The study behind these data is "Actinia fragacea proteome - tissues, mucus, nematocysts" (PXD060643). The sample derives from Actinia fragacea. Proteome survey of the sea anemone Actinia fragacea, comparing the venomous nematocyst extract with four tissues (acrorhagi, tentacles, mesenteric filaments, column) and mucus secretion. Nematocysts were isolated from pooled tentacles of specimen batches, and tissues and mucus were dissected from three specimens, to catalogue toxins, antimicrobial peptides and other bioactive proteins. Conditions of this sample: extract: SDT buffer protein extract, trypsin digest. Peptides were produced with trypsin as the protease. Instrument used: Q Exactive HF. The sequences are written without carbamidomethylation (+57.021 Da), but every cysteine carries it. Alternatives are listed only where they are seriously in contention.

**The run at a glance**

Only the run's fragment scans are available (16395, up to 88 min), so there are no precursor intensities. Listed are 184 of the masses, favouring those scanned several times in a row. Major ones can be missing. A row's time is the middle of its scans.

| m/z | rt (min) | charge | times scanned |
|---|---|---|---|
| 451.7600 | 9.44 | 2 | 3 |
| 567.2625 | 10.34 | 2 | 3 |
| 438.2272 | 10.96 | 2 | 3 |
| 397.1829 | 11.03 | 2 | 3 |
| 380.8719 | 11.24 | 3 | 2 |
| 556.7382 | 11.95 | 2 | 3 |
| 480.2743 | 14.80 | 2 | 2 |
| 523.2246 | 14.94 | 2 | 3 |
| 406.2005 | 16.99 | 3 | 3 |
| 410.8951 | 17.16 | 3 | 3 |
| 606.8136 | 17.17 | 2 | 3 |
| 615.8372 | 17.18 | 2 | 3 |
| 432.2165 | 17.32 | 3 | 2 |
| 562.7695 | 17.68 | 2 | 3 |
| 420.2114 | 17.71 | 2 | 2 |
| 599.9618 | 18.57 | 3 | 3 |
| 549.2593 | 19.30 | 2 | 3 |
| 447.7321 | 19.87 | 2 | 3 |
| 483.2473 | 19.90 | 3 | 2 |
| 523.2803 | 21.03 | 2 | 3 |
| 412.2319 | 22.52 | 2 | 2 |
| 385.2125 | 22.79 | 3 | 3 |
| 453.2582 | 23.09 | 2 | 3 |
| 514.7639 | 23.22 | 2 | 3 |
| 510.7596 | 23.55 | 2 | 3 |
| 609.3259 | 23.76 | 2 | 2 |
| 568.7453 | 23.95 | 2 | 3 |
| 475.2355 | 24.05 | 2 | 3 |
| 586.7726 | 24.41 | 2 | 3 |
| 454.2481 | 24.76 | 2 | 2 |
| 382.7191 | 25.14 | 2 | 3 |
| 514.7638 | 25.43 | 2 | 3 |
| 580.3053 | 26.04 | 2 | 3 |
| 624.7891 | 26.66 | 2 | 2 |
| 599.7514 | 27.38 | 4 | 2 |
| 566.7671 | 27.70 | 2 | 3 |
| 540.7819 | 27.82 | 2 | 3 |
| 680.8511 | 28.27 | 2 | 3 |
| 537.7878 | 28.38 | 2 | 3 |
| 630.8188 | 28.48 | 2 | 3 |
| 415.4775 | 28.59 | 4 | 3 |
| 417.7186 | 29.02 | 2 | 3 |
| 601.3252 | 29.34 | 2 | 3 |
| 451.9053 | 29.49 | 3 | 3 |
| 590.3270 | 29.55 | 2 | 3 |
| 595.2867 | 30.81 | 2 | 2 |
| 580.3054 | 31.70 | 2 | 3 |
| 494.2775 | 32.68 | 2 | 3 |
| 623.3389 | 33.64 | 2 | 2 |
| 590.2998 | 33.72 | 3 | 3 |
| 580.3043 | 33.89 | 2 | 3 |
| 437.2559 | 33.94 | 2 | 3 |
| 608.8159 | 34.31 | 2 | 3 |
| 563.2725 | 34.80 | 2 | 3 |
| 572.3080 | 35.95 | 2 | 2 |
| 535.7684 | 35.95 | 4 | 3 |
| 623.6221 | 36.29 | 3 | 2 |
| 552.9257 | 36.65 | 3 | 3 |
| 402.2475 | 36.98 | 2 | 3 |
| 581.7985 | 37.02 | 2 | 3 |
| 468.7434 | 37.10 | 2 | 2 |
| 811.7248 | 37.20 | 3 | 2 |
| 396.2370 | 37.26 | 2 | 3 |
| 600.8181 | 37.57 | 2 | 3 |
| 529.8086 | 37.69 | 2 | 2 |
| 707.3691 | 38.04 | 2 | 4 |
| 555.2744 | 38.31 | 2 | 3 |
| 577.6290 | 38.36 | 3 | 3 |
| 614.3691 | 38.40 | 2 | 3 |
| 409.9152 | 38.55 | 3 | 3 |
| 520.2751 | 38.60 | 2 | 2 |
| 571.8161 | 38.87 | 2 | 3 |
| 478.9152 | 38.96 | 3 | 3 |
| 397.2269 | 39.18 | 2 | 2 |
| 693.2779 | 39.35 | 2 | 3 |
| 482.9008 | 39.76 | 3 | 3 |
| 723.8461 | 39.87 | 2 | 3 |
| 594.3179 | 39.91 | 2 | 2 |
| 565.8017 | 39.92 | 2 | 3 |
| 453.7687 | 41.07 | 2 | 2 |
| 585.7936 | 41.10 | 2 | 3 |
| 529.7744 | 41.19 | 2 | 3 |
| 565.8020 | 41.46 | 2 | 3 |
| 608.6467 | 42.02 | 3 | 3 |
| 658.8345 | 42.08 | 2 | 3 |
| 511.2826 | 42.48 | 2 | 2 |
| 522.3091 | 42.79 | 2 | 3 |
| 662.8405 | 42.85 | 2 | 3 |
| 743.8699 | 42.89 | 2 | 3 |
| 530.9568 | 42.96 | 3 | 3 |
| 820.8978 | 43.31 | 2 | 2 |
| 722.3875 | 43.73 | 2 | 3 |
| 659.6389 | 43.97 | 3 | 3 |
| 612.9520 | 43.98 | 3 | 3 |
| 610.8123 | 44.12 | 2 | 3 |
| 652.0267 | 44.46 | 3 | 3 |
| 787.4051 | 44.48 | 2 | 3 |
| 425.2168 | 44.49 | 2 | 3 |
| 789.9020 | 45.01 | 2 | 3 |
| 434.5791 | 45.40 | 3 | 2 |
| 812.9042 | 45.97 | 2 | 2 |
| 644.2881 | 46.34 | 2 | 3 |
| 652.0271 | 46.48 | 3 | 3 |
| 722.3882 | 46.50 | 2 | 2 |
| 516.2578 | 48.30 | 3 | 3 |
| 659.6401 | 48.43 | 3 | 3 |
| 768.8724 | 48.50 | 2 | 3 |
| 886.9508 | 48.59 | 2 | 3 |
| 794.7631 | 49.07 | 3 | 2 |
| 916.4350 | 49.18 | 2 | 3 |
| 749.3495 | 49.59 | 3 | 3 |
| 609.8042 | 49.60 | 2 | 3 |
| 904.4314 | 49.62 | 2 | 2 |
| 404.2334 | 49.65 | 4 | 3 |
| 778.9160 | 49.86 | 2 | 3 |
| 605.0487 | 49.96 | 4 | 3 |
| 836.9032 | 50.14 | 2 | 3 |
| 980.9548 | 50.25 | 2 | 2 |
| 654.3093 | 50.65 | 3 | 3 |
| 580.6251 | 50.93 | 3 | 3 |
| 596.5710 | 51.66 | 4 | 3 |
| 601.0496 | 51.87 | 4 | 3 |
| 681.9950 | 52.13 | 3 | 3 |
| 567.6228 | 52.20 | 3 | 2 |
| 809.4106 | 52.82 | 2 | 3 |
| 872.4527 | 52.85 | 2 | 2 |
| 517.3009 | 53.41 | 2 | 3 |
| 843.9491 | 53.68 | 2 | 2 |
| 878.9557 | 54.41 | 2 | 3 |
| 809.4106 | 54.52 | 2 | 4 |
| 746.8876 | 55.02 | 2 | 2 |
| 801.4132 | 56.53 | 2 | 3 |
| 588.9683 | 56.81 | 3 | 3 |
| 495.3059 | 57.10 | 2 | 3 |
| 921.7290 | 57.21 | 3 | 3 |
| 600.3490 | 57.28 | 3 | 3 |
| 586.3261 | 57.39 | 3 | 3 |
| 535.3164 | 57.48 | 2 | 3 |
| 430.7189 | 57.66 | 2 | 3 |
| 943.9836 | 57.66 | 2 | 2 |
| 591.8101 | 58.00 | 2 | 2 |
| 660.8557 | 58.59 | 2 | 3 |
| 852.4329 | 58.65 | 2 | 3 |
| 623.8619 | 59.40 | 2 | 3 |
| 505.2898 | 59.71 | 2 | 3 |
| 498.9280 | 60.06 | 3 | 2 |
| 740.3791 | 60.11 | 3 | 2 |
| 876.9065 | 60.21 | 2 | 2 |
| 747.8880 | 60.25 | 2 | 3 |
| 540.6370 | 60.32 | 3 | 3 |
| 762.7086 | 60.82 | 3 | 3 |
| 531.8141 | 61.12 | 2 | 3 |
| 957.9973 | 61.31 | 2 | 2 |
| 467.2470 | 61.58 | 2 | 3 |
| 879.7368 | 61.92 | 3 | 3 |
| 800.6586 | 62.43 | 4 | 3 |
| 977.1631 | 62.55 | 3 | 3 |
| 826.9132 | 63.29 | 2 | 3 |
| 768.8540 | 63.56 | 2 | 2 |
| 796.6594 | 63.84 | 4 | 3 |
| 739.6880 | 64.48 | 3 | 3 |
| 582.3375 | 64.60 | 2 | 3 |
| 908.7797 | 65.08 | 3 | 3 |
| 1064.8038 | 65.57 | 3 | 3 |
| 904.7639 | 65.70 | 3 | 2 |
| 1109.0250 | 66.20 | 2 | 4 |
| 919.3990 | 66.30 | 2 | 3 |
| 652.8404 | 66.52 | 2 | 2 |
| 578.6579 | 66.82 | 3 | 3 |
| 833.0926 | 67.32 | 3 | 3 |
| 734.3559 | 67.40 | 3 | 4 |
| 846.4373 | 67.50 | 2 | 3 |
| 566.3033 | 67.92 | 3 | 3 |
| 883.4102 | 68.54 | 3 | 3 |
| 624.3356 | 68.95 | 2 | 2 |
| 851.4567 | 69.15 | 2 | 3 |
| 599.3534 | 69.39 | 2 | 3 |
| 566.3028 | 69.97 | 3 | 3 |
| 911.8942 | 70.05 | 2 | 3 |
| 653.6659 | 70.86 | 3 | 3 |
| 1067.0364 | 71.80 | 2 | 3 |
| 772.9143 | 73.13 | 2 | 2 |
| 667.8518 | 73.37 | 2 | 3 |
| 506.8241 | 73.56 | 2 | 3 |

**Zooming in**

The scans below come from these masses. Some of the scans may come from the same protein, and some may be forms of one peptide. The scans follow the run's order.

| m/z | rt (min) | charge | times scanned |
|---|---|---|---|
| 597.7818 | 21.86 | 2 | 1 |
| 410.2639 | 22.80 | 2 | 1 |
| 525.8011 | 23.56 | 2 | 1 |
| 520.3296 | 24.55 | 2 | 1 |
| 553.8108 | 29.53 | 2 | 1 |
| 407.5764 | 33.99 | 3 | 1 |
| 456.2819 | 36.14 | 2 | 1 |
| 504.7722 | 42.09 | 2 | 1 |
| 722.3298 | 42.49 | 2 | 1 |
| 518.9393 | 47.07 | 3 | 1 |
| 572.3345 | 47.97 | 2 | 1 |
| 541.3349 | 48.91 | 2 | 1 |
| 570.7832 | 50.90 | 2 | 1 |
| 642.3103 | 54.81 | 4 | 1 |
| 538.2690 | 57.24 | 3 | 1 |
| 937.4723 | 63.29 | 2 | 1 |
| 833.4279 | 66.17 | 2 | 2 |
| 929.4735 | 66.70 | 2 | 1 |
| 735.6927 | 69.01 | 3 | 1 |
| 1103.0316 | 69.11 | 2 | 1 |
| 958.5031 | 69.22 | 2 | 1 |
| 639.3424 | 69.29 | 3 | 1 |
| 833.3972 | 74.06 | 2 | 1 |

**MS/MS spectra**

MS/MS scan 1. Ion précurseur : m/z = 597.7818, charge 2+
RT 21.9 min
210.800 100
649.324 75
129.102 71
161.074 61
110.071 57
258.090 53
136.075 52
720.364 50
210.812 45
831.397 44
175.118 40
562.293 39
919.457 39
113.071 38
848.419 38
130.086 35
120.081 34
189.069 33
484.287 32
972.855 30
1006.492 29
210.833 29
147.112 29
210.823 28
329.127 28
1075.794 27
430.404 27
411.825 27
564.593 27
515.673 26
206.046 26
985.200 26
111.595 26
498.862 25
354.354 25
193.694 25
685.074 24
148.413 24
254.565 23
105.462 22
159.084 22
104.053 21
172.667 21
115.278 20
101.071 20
Ions assigned: y1 +K at 147.112; y5 at 562.293; y6 +S at 649.324; y7 +A at 720.364; y8 +Q at 848.419; y9 +A at 919.457; y10 +S at 1006.492; b2 +GM at 189.069; y1-H2O at 129.102; y1-NH3 at 130.086; y8-NH3 at 831.397; b3-H2O at 258.090; b4-H2O at 329.127; a2 at 161.074; imm. Q at 101.071; imm. M at 104.053; imm. F at 120.081
Possible identities: {"GMSAQASGPNFK": "99%"}
From: Alanine--tRNA ligase (LOC116300691, A0A6P8IFK1, Actinia tenebrosa)

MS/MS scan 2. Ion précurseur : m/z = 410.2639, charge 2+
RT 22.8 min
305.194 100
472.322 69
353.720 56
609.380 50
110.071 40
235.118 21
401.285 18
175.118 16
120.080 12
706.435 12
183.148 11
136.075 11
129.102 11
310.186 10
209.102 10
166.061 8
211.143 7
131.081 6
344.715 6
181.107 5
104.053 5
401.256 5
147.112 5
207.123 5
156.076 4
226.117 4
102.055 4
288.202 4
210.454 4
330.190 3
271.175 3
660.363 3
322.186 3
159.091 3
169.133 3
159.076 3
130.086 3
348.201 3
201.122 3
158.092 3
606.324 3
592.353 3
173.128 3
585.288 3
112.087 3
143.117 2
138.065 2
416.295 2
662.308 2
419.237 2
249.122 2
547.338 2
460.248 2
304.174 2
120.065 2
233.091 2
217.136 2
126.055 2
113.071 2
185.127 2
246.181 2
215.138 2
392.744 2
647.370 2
Ions assigned: y1 +R at 175.118; y2 +I at 288.202; y3 +L at 401.285; b2 +HA at 209.102; b4 +PL at 419.237; y1-NH3 at 158.092; y2-NH3 at 271.175; a2 at 181.107; parent-H2O²⁺ at 401.256; imm. H at 110.071; imm. R-NH3 at 112.087
Possible identities: {"HAPLLIR": "80%"}
From: Uncharacterized protein LOC116292226 (LOC116292226, A0A6P8HHP9, Actinia tenebrosa), if the peptide is right

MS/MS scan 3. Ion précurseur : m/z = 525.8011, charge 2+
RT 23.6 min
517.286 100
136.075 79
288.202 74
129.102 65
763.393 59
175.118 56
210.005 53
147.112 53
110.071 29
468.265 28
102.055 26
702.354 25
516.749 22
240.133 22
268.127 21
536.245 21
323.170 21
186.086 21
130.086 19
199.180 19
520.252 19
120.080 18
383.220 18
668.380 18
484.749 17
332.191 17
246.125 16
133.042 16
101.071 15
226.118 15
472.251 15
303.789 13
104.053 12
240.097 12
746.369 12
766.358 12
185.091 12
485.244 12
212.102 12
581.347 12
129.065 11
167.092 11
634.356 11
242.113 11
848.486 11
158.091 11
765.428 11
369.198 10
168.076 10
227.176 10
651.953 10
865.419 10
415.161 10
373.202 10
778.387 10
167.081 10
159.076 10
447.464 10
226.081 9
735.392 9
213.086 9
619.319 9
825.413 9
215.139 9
Ions assigned: -
Possible identities: unknown

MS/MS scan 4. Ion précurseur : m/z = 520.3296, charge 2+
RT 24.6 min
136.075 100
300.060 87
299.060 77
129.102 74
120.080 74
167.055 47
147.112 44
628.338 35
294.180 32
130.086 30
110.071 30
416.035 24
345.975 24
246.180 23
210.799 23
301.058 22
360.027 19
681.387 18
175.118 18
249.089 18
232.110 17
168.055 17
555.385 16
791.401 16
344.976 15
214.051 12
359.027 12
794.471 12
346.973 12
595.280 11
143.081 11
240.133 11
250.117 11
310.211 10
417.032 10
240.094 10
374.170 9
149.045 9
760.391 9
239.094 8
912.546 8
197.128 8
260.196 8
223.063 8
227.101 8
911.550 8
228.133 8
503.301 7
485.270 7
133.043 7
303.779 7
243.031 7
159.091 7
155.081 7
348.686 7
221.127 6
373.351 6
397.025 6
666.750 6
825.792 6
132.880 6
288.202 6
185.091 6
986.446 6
Ions assigned: y1 +K at 147.112; y2 +V at 246.180; y5 +PVI at 555.385; y8 +ENL at 911.550; b4 at 485.270; b6 +PV at 681.387; b7 +I at 794.471; y1-H2O at 129.102; y1-NH3 at 130.086; b2-H2O at 240.133; y8 13C at 912.546
Possible identities: {"KENLPVIVK": "85%"}
From: 5'-nucleotidase (LOC116302708, A0A6P8IMA7, Actinia tenebrosa)

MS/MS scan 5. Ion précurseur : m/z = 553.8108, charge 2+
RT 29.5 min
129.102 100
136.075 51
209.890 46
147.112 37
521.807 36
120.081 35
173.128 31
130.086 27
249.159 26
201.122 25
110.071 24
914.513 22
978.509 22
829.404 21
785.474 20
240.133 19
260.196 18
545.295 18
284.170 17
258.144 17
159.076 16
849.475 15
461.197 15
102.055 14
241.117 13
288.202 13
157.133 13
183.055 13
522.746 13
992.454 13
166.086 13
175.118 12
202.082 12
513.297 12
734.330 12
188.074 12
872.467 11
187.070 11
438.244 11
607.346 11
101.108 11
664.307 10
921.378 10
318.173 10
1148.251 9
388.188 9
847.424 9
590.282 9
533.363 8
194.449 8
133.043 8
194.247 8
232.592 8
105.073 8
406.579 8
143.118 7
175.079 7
Ions assigned: y1 +K at 147.112; y2 +L at 260.196; y5 +SM[Oxidation]L at 607.346; y7 +EL at 849.475; y8 +E at 978.509; b2 +KE at 258.144; b6 at 734.330; b7 +L at 847.424; y1-H2O at 129.102; y1-NH3 at 130.086; y7-CH4SO at 785.474; y8-CH4SO at 914.513; b2-H2O at 240.133; b2-NH3 at 241.117; b7-H2O at 829.404; a1 at 101.108; parent-CH4SO²⁺ at 521.807; parent-NH3²⁺ at 545.295; imm. E at 102.055
Possible identities: {"KEELSM[Oxidation]LLK": "99%"}
From: Calcium-binding protein LPS1-alpha-like (LOC116299632, A0A6P8IDD9, Actinia tenebrosa)

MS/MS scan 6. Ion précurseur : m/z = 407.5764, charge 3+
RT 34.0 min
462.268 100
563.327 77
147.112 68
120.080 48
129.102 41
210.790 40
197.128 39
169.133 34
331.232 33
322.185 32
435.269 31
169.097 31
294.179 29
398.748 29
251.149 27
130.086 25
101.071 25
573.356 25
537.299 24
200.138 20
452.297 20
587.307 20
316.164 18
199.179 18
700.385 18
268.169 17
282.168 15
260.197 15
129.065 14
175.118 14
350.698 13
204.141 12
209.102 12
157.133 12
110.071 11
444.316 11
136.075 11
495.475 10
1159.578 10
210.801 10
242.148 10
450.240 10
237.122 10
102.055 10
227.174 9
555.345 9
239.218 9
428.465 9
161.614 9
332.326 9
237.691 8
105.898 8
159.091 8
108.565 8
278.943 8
Ions assigned: y1 +K at 147.112; y2 +F at 294.179; y4 +PA at 462.268; b2 +LH at 251.149; b3 +A at 322.185; b4 +I at 435.269; b5 +Q at 563.327; b5²⁺ at 282.168; y1-H2O at 129.102; y1-NH3 at 130.086; internal PAF at 316.164; internal HAIQ at 450.240; imm. Q at 101.071; imm. H at 110.071; imm. F at 120.080
Possible identities: {"LHAIQPVPAFK": "99%"}
From: monoamine oxidase (LOC116294613, A0A6P8HP11, Actinia tenebrosa)

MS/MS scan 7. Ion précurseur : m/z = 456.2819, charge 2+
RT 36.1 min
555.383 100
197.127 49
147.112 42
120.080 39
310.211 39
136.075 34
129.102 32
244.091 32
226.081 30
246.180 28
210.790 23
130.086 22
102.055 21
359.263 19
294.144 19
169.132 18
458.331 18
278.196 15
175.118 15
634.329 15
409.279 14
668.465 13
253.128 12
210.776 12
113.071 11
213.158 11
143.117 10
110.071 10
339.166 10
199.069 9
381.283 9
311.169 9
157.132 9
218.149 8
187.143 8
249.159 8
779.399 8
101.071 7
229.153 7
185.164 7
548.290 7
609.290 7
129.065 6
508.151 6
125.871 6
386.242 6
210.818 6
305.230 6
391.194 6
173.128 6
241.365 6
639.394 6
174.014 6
Relative to scan 4, this peptide measures about 128.10 Da lighter. The peaks in common include scan 4's y1, y2 and y5.
Ions assigned: y1 +K at 147.112; y2 +V at 246.180; y3 +I at 359.263; y4 +V at 458.331; y5 +P at 555.383; y5²⁺ at 278.196; y6 +L at 668.465; b2 +EN at 244.091; y1-H2O at 129.102; y1-NH3 at 130.086; y2-NH3 at 229.153; b2-H2O at 226.081; b3-H2O at 339.166; a1 at 102.055; internal PV-CO at 169.132; internal VI-CO at 185.164; internal PV at 197.127; internal VI at 213.158; internal LPV at 310.211; internal PVIV at 409.279
Possible identities: {"ENLPVIVK": "99%"}
From: 5'-nucleotidase (LOC116302708, A0A6P8IMA7, Actinia tenebrosa)

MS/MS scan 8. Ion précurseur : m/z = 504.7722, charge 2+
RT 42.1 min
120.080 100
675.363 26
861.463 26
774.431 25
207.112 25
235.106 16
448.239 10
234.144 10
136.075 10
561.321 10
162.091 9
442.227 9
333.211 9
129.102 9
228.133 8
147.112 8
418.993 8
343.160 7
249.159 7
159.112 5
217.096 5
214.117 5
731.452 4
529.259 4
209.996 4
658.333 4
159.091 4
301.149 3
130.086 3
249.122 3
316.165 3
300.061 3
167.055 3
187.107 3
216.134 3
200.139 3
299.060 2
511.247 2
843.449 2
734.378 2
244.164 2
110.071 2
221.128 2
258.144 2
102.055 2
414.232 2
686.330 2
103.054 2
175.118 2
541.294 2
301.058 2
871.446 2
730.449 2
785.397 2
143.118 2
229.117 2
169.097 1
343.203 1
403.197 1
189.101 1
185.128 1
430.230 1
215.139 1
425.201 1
Ions assigned: y1 +K at 147.112; y2 +S at 234.144; y3 +V at 333.211; y4 +D at 448.239; y5 +L at 561.321; y6 +N at 675.363; y7 +V at 774.431; y8 +S at 861.463; b2 +FS at 235.106; y1-H2O at 129.102; y1-NH3 at 130.086; y2-H2O at 216.134; y4-H2O at 430.230; y6-NH3 at 658.333; y8-H2O at 843.449; b2-H2O at 217.096; b3-H2O at 316.165; a2 at 207.112; internal SV-CO at 159.112; internal SV-H2O at 169.097; internal SV at 187.107; internal NL-CO at 200.139; internal VN at 214.117; internal NL at 228.133; internal LD at 229.117; internal SVN at 301.149; internal NLD at 343.160; internal SVNL at 414.232; internal VNLD at 442.227; imm. F at 120.080
Possible identities: {"FSVNLDVSK": "99%"}
From: Protein lethal(2)essential for life-like (LOC116299494, A0A6P8I5Z7, Actinia tenebrosa)

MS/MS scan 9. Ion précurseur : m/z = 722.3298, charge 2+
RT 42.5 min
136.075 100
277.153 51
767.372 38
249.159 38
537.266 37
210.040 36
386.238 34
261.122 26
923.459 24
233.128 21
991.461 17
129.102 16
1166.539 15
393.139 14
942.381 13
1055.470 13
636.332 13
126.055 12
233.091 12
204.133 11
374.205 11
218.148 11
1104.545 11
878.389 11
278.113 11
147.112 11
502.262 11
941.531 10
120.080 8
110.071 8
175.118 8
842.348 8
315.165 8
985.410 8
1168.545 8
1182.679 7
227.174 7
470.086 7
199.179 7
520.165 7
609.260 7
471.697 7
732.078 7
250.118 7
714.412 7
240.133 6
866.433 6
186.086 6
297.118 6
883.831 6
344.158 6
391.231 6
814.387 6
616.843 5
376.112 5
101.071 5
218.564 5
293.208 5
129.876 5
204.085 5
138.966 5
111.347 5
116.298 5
Ions assigned: y1 +K at 147.112; y2 +G at 204.133; y5 +GFE at 537.266; y6 +V at 636.332; y7 +M at 767.372; y8 +V at 866.433; y9 +G at 923.459; y11 +DQ at 1166.539; b2 +YN at 278.113; b3 +D at 393.139; y1-H2O at 129.102; y3-H2O at 315.165; b3-NH3 at 376.112; a2 at 250.118; imm. Q at 101.071; imm. F at 120.080; imm. Y at 136.075
Possible identities: {"YNDQGVMVGFEGK": "99%"}
From: 5'-nucleotidase (LOC116302708, A0A6P8IMA7, Actinia tenebrosa)
Likely co-fragmented peptide: PYLQVQTNIPAAK (2+), giving y2 at 218.148; b2 at 261.122; b3 at 374.205; y4 at 386.238; b4 at 502.262; y7 at 714.412; y9 at 941.531; y11 at 1182.679

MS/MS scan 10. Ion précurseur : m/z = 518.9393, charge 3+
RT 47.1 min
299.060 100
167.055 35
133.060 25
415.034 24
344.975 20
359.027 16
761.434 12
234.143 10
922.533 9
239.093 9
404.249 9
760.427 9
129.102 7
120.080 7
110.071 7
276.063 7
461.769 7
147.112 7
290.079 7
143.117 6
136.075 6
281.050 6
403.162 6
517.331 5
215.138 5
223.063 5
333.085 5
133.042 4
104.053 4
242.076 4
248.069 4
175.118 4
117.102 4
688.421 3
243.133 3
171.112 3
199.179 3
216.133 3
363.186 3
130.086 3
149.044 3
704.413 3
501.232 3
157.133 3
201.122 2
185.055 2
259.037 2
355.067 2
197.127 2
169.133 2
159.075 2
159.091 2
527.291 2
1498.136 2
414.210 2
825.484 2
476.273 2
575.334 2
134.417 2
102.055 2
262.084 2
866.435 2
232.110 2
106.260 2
Ions assigned: y1 +K at 147.112; y3 +SE at 363.186; y4 +I at 476.273; y5 +V at 575.334; y6 +L at 688.421; y7 +H at 825.484; y8 +P at 922.533; y8²⁺ at 461.769; y9²⁺ +M at 527.291; y1-H2O at 129.102; y1-NH3 at 130.086; a2 at 232.110; imm. E at 102.055; imm. M at 104.053; imm. H at 110.071; imm. C(cam) at 133.042
Possible identities: {"VCELMPHLVISEK": "85%"}
From: Importin subunit beta-1-like (LOC116293409, A0A6P8HVS4, Actinia tenebrosa)

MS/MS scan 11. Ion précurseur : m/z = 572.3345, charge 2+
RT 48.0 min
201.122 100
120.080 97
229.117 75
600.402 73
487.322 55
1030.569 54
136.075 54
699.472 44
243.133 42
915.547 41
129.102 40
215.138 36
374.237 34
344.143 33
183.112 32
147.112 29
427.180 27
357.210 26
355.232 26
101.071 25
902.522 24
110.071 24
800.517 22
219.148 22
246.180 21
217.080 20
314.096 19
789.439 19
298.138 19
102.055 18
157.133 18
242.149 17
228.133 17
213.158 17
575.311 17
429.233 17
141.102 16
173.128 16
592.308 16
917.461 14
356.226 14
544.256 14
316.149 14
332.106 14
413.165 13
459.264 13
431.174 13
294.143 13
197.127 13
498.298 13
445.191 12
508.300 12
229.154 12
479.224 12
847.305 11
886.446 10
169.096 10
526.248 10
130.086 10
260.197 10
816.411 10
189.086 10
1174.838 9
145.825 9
Ions assigned: y1 +K at 147.112; y2 +V at 246.180; y3 +Q at 374.237; y4 +L at 487.322; y5 +I at 600.402; y6 +V at 699.472; y7 +T at 800.517; y8 +D at 915.547; y9 +D at 1030.569; b2 +LD at 229.117; b3 +D at 344.143; b4 +T at 445.191; b5 +V at 544.256; y1-H2O at 129.102; y1-NH3 at 130.086; y2-NH3 at 229.154; y3-H2O at 356.226; y3-NH3 at 357.210; b4-H2O at 427.180; b5-H2O at 526.248; a2 at 201.122; a3 at 316.149; internal DT-CO at 189.086; internal VI at 213.158; internal DT at 217.080; internal QV at 228.133; internal LQ at 242.149; internal DDT-H2O at 314.096; internal DDT at 332.106; internal ILQ at 355.232; internal DTVI at 429.233; internal DDTV at 431.174; imm. Q at 101.071
Possible identities: {"LDDTVILQVK": "99%"}
From: Gelsolin, cytoplasmic-like (LOC116290617, A0A6P8HEW3, Actinia tenebrosa)

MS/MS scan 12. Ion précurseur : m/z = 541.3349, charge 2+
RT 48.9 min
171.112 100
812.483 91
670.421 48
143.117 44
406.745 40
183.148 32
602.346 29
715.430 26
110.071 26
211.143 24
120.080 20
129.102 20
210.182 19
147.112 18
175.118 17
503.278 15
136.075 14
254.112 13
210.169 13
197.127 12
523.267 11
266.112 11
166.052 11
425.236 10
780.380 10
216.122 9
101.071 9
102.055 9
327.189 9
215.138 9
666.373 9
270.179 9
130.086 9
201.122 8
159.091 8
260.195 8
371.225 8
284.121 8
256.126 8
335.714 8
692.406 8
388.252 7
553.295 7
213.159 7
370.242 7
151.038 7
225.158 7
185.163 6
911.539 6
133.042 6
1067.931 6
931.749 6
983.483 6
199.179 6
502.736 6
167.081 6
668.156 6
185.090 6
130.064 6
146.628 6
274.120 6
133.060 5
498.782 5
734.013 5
Ions assigned: y1 +K at 147.112; y2 +L at 260.195; y3 +Q at 388.252; y4 +D at 503.278; y5 +V at 602.346; y6 +L at 715.430; y7 +P at 812.483; y7²⁺ at 406.745; b2 +AV at 171.112; b3 +V at 270.179; y1-H2O at 129.102; y1-NH3 at 130.086; y3-H2O at 370.242; y3-NH3 at 371.225; a2 at 143.117; internal PL-CO at 183.148; internal LV-CO at 185.163; internal VP at 197.127; internal PL at 211.143; internal LV at 213.159; internal PLVD at 425.236; internal PLVDQ at 553.295; internal PLVDQL at 666.373; imm. Q at 101.071
Possible identities: {"AVVPLVDQLK": "99%"}
From: Protein FAM49B-like (LOC116296881, A0A6P8I001, Actinia tenebrosa)

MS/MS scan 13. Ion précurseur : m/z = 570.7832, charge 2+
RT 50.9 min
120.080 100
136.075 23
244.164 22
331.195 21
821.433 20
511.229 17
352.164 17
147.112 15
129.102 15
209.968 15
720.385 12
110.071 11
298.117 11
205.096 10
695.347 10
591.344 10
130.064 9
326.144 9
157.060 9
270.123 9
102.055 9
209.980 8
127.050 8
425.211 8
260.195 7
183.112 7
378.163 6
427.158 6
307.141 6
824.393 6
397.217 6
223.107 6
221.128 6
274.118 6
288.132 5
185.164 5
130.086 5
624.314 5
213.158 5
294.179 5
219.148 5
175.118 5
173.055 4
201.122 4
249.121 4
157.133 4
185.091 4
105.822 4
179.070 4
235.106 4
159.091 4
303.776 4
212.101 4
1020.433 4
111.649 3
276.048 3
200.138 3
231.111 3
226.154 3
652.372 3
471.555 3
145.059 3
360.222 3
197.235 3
Ions assigned: y1 +K at 147.112; y2 +P at 244.164; y3 +S at 331.195; y5 +FI at 591.344; y6 +E at 720.385; y7 +T at 821.433; b2 +GD at 173.055; y1-H2O at 129.102; y1-NH3 at 130.086; y2-H2O at 226.154; a2 at 145.059; internal FTE at 378.163; imm. E at 102.055; imm. F at 120.080
Possible identities: {"GDFTEFISPK": "99%"}
From: monoamine oxidase (LOC116294613, A0A6P8HP11, Actinia tenebrosa)

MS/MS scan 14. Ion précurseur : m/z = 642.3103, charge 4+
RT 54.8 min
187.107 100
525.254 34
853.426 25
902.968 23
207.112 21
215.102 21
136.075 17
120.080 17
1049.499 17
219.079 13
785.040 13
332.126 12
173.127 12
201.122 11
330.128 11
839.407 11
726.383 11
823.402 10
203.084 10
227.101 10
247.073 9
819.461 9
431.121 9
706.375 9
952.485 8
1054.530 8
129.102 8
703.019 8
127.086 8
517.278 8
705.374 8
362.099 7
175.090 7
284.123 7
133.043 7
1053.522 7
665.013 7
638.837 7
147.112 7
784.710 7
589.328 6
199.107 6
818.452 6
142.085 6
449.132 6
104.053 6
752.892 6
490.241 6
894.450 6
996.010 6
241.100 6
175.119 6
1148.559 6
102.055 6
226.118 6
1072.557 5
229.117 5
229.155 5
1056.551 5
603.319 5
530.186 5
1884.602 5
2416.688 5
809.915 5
Ions assigned: y1 +R at 175.119; y5 at 589.328; y6 +H at 726.383; y9²⁺ +GHL at 517.278; y10 +D at 1148.559; y11²⁺ +K at 638.837; y13²⁺ +LD at 752.892; y14²⁺ +N at 809.915; y15²⁺ +S at 853.426; y16²⁺ +V at 902.968; y17²⁺ +V at 952.485; y18²⁺ +S at 996.010; y19²⁺ +D at 1053.522; y21³⁺ +DM at 784.710; b2 +DV at 215.102; b3 +D at 330.128; y16-NH3²⁺ at 894.450; a2 at 187.107; internal DMD at 362.099; internal DMDS at 449.132; imm. E at 102.055; imm. M at 104.053; y21³⁺ 13C at 785.040
Possible identities: {"DVDMDSVVSNLDKDGHLHIEATR": "99%"}
From: Protein lethal(2)essential for life-like (LOC116299494, A0A6P8I5Z7, Actinia tenebrosa)

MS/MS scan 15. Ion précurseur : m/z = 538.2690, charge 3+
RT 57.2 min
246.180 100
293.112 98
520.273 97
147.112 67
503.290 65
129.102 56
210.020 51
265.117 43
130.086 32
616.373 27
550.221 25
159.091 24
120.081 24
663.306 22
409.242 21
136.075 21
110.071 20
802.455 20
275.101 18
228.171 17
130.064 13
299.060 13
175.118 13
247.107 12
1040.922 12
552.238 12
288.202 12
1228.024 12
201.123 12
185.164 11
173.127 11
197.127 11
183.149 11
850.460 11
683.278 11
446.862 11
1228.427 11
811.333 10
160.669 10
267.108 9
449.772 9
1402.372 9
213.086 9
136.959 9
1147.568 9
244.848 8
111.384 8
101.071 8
Ions assigned: y1 +R at 175.118; y2 +I at 288.202; y4 +SQ at 503.290; y5 +L at 616.373; y6 +W at 802.455; b2 +EH at 267.108; b5 +IDG at 552.238; b6 +M at 683.278; b7 +Q at 811.333; imm. Q at 101.071; imm. H at 110.071; imm. W at 159.091
Possible identities: {"EHIDGMQWLSQIR": "99%"}
From: Uncharacterized protein LOC116295207 (LOC116295207, A0A6P8HR31, Actinia tenebrosa)

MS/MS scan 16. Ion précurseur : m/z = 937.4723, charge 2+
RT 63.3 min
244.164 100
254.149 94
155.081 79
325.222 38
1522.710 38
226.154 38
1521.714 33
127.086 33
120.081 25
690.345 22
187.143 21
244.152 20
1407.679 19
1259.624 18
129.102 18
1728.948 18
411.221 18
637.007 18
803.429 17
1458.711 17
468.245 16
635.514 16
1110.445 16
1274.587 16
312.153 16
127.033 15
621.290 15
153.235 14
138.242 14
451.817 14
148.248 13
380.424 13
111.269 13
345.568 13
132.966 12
Ions assigned: y2 +PK at 244.164; y6 at 690.345; y7 +I at 803.429; y11 at 1259.624; y13 +DF at 1521.714; b2 +GP at 155.081; b3 +V at 254.149; b5 +VD at 468.245; y1-H2O at 129.102; a2 at 127.086; a3 at 226.154; internal PVVD at 411.221; imm. F at 120.081; y13 13C at 1522.710
Possible identities: {"GPVVDFAEQQIGM[Oxidation]EIPK": "99%"}
From: Twinfilin (LOC116298198, A0A6P8I3L8, Actinia tenebrosa)

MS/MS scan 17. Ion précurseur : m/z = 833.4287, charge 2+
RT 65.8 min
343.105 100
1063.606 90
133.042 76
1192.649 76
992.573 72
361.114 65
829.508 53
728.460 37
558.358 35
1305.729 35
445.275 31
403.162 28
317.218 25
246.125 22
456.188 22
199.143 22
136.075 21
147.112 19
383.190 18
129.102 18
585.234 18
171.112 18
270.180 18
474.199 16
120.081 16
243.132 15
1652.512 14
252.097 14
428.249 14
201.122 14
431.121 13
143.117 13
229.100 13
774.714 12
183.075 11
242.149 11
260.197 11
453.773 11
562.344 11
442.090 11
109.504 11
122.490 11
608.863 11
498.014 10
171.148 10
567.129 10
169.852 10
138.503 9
Ions assigned: y1 +K at 147.112; y2 +L at 260.197; y3 +G at 317.218; y4 +Q at 445.275; y5 +I at 558.358; y7 +GI at 728.460; y8 +T at 829.508; y9 +Y at 992.573; y10 +A at 1063.606; y11 +E at 1192.649; y12 +L at 1305.729; b3 +EAC at 361.114; b4 +L at 474.199; y1-H2O at 129.102; y4-NH3 at 428.249; b2-H2O at 183.075; b3-H2O at 343.105; b4-H2O at 456.188; b5-H2O at 585.234; internal GI-CO at 143.117; internal GI at 171.112; internal IQ at 242.149; internal LE at 243.132; internal CLE at 403.162; imm. C(cam) at 133.042; imm. Y at 136.075
Possible identities: {"EACLEAYTGIIQGLK": "99%"}
From: Importin subunit beta-1-like (LOC116293409, A0A6P8HVS4, Actinia tenebrosa)

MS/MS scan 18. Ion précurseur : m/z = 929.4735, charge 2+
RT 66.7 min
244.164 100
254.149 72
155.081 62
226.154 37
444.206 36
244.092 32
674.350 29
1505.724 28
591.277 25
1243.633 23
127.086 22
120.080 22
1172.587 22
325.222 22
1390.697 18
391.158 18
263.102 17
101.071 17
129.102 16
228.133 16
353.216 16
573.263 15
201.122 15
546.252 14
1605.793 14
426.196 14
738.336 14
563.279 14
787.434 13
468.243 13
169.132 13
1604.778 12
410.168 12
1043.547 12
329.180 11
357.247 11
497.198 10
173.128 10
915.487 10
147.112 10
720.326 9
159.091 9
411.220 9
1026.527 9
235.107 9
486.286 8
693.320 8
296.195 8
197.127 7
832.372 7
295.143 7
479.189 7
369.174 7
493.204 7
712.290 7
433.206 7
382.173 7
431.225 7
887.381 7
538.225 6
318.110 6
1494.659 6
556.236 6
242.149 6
Relative to scan 16, this peptide measures about 16.00 Da lighter. The peaks in common include scan 16's b2, b3, b5 and y2. Moved by the same mass: scan 16's y6 to 674.350, y7 to 787.434, y11 to 1243.633, y13 to 1505.724.
Ions assigned: y1 +K at 147.112; y2 +P at 244.164; y3 +I at 357.247; y4 +E at 486.286; y6 +GM at 674.350; y7 +I at 787.434; y8 +Q at 915.487; y9 +Q at 1043.547; y10 +E at 1172.587; y11 +A at 1243.633; y12 +F at 1390.697; y13 +D at 1505.724; y14 +V at 1604.778; b2 +GP at 155.081; b3 +V at 254.149; b4 +V at 353.216; b5 +D at 468.243; y1-H2O at 129.102; y9-NH3 at 1026.527; a2 at 127.086; a3 at 226.154; a4 at 325.222; internal PV-CO at 169.132; internal PV at 197.127; internal DF-CO at 235.107; internal QI at 242.149; internal DF at 263.102; internal PVV at 296.195; internal GME at 318.110; internal PVVD at 411.220; internal VDFA at 433.206; imm. Q at 101.071; imm. F at 120.080; y14 13C at 1605.793
Possible identities: {"GPVVDFAEQQIGMEIPK": "99%"}
From: Twinfilin (LOC116298198, A0A6P8I3L8, Actinia tenebrosa)

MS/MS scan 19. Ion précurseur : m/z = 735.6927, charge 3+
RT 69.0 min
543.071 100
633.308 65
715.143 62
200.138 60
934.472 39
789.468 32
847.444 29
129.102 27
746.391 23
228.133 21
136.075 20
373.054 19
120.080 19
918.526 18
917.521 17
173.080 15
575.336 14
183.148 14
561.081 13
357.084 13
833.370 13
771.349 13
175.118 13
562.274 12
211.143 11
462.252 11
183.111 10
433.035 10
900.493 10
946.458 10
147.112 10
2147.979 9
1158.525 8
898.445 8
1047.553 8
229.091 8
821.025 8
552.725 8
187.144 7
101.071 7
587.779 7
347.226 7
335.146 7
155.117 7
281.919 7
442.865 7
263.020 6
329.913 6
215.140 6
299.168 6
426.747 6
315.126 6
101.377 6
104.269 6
Ions assigned: y1 +R at 175.118; y2 +C at 335.146; y4 +NL at 562.274; y5 +A at 633.308; y6 +L at 746.391; y7 +T at 847.444; y8 +S at 934.472; y9 +L at 1047.553; b2 +NL at 228.133; a2 at 200.138; internal LAN at 299.168
Possible identities: {"NLPIENTTDCLSTLANLCR": "99%"}
From: Protein FAM49B-like (LOC116296881, A0A6P8I001, Actinia tenebrosa)

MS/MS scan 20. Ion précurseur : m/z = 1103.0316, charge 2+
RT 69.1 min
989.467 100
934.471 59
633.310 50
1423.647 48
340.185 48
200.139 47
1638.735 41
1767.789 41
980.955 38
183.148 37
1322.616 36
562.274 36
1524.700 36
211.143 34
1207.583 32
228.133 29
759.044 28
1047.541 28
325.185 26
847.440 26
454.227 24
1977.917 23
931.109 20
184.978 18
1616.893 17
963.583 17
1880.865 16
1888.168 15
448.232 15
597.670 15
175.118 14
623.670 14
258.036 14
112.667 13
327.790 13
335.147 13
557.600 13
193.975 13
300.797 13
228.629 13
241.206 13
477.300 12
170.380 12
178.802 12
Same neutral mass as scan 19, at another charge and at about the same time. The peaks in common include scan 19's b2, y1, y2, y4, y5, y7 and y8.
Ions assigned: y1 +R at 175.118; y2 +C at 335.147; y3 +L at 448.232; y4 +N at 562.274; y5 +A at 633.310; y7 +TL at 847.440; y8 +S at 934.471; y10 +CL at 1207.583; y11 +D at 1322.616; y12 +T at 1423.647; y13 +T at 1524.700; y14 +N at 1638.735; y15 +E at 1767.789; y16 +I at 1880.865; y17 +P at 1977.917; y17²⁺ at 989.467; b2 +NL at 228.133; b3 +P at 325.185; y17-NH3²⁺ at 980.955; a2 at 200.139; internal LP-CO at 183.148; internal LP at 211.143; internal PIE at 340.185; internal PIEN at 454.227
Possible identities: {"NLPIENTTDCLSTLANLCR": "99%"}
From: Protein FAM49B-like (LOC116296881, A0A6P8I001, Actinia tenebrosa)

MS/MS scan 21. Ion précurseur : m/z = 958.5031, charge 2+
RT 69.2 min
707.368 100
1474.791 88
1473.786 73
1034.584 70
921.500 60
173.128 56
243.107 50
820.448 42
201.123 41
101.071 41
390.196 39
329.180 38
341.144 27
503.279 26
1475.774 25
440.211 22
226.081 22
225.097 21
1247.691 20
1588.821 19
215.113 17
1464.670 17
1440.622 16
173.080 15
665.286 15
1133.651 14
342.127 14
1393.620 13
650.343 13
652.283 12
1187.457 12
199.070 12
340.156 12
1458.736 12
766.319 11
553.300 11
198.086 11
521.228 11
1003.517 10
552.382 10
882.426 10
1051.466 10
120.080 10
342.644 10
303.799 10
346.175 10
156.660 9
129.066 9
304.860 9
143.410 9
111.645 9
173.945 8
Ions assigned: y3 +NEK at 390.196; y4 +L at 503.279; y5 +F at 650.343; y6 +G at 707.368; y7 +I at 820.448; y8 +T at 921.500; y9 +L at 1034.584; y10 +V at 1133.651; y11 +N at 1247.691; y13 +PE at 1473.786; b2 +SI at 201.123; b3 +Q at 329.180; b8 at 882.426; b6-NH3 at 652.283; a2 at 173.128; internal QN-CO at 215.113; internal QN at 243.107; internal QNP at 340.156; internal NPE at 341.144; internal PENV at 440.211; imm. Q at 101.071; imm. F at 120.080; y13 13C at 1474.791
Possible identities: {"SIQNPENVLTIGFLNEK": "90%"}
From: 5'-nucleotidase (LOC116302708, A0A6P8IMA7, Actinia tenebrosa)

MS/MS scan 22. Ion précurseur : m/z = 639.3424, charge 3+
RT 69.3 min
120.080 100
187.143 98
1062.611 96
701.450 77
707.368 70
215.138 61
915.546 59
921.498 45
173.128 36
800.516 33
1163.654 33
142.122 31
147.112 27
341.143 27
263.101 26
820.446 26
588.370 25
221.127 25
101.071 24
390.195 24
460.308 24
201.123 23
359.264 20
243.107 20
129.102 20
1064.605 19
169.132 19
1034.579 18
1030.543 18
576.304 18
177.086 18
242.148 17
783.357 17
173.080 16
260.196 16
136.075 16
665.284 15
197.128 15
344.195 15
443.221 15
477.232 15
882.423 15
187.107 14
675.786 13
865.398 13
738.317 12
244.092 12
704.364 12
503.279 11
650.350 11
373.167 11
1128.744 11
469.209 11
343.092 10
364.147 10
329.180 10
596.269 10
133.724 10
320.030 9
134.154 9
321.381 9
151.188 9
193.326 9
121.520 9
The same neutral mass as scan 21, in a different charge state and at about the same time. Shared peaks include that scan's b8, y3, y4, y5, y6, y7, y8 and y9.
Ions assigned: y1 +K at 147.112; y3 +NE at 390.195; y4 +L at 503.279; y5 +F at 650.350; y6 +G at 707.368; y7 +I at 820.446; y8 +T at 921.498; y9 +L at 1034.579; b2 +SI at 201.123; b3 +Q at 329.180; b4 +N at 443.221; b7 +PEN at 783.357; b8 +V at 882.423; y1-H2O at 129.102; y3-NH3 at 373.167; b8-NH3 at 865.398; a2 at 173.128; internal NPE at 341.143; imm. Q at 101.071; imm. F at 120.080
Possible identities: {"SIQNPENVLTIGFLNEK": "99%"}
From: 5'-nucleotidase (LOC116302708, A0A6P8IMA7, Actinia tenebrosa)

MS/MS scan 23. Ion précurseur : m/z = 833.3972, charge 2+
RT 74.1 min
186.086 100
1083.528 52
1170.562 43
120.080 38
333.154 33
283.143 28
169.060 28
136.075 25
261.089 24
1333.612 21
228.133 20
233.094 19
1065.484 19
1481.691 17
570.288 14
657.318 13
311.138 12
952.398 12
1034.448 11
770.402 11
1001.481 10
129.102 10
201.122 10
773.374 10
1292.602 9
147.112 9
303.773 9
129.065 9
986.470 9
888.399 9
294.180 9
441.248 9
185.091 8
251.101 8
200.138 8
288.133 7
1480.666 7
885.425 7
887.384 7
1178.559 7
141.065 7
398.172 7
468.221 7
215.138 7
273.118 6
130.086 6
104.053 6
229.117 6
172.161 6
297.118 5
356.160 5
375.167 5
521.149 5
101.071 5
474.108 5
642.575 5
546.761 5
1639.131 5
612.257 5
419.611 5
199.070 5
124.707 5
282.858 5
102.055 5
Ions assigned: y1 +K at 147.112; y2 +F at 294.180; y3 +F at 441.248; y4 +E at 570.288; y5 +S at 657.318; y6 +L at 770.402; y7 +D at 885.425; y8 +T at 986.470; y9 +P at 1083.528; y10 +S at 1170.562; y11 +Y at 1333.612; b2 +GQ at 186.086; b3 +F at 333.154; y1-H2O at 129.102; y1-NH3 at 130.086; b2-NH3 at 169.060; internal SP at 185.091; internal LS at 201.122; internal DL at 229.117; internal YS at 251.101; internal FY-CO at 283.143; internal FY at 311.138; internal FYS at 398.172; imm. Q at 101.071; imm. E at 102.055; imm. F at 120.080; imm. Y at 136.075
Possible identities: {"GQFYSPTDLSEFFK": "99%"}
From: Tripeptidyl-peptidase 1 (LOC116287345, A0A6P8HB33, Actinia tenebrosa)

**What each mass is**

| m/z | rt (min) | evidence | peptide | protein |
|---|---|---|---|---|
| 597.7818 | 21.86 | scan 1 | GMSAQASGPNFK | Alanine--tRNA ligase (A0A6P8IFK1) |
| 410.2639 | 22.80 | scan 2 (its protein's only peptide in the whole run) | HAPLLIR (uncertain) | Uncharacterized protein LOC116292226 (A0A6P8HHP9), if the peptide is right (rests on one peptide) |
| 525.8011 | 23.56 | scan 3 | no label | - |
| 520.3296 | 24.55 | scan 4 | KENLPVIVK | 5'-nucleotidase (A0A6P8IMA7) |
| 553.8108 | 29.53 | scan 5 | KEELSM[Oxidation]LLK | Calcium-binding protein LPS1-alpha-like (A0A6P8IDD9) |
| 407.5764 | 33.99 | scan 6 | LHAIQPVPAFK | monoamine oxidase (A0A6P8HP11) |
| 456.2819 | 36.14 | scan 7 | ENLPVIVK | 5'-nucleotidase (A0A6P8IMA7) |
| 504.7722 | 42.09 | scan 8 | FSVNLDVSK | Protein lethal(2)essential for life-like (A0A6P8I5Z7) |
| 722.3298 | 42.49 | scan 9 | YNDQGVMVGFEGK | 5'-nucleotidase (A0A6P8IMA7) |
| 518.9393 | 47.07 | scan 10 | VCELMPHLVISEK | Importin subunit beta-1-like (A0A6P8HVS4) |
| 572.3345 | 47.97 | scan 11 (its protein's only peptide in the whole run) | LDDTVILQVK | Gelsolin, cytoplasmic-like (A0A6P8HEW3) (rests on one peptide) |
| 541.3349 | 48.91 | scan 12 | AVVPLVDQLK | Protein FAM49B-like (A0A6P8I001) |
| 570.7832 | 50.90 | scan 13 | GDFTEFISPK | monoamine oxidase (A0A6P8HP11) |
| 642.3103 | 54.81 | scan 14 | DVDMDSVVSNLDKDGHLHIEATR | Protein lethal(2)essential for life-like (A0A6P8I5Z7) |
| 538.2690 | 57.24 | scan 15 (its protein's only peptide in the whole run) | EHIDGMQWLSQIR | Uncharacterized protein LOC116295207 (A0A6P8HR31) (rests on one peptide) |
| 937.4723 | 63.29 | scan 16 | GPVVDFAEQQIGM[Oxidation]EIPK | Twinfilin (A0A6P8I3L8) |
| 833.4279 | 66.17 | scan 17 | EACLEAYTGIIQGLK | Importin subunit beta-1-like (A0A6P8HVS4) |
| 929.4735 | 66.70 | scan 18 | GPVVDFAEQQIGMEIPK | Twinfilin (A0A6P8I3L8) |
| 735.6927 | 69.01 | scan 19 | NLPIENTTDCLSTLANLCR | Protein FAM49B-like (A0A6P8I001) |
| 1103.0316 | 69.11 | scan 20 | NLPIENTTDCLSTLANLCR | Protein FAM49B-like (A0A6P8I001) |
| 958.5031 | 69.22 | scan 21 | SIQNPENVLTIGFLNEK | 5'-nucleotidase (A0A6P8IMA7) |
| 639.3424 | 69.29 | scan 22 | SIQNPENVLTIGFLNEK | 5'-nucleotidase (A0A6P8IMA7) |
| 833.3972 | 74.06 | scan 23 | GQFYSPTDLSEFFK | Tripeptidyl-peptidase 1 (A0A6P8HB33) |

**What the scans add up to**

- Scans 4, 7, 9, 21 and 22: 4 peptides of 5'-nucleotidase (LOC116302708, A0A6P8IMA7, Actinia tenebrosa). These scans cover residues 161-169, 227-239 and 280-296 of its 331 residues.
- Scans 6 and 13: 2 peptides of monoamine oxidase (LOC116294613, A0A6P8HP11, Actinia tenebrosa). These scans cover residues 198-207 and 304-314 of its 508 residues.
- Scans 8 and 14: 2 peptides of Protein lethal(2)essential for life-like (LOC116299494, A0A6P8I5Z7, Actinia tenebrosa). These scans cover residues 129-137 and 180-202 of its 220 residues.
- Scans 10 and 17: 2 peptides of Importin subunit beta-1-like (LOC116293409, A0A6P8HVS4, Actinia tenebrosa). These scans cover residues 436-448 and 765-779 of its 877 residues.
- Scans 12, 19 and 20: 2 peptides of Protein FAM49B-like (LOC116296881, A0A6P8I001, Actinia tenebrosa). These scans cover residues 83-92 and 214-232 of its 324 residues.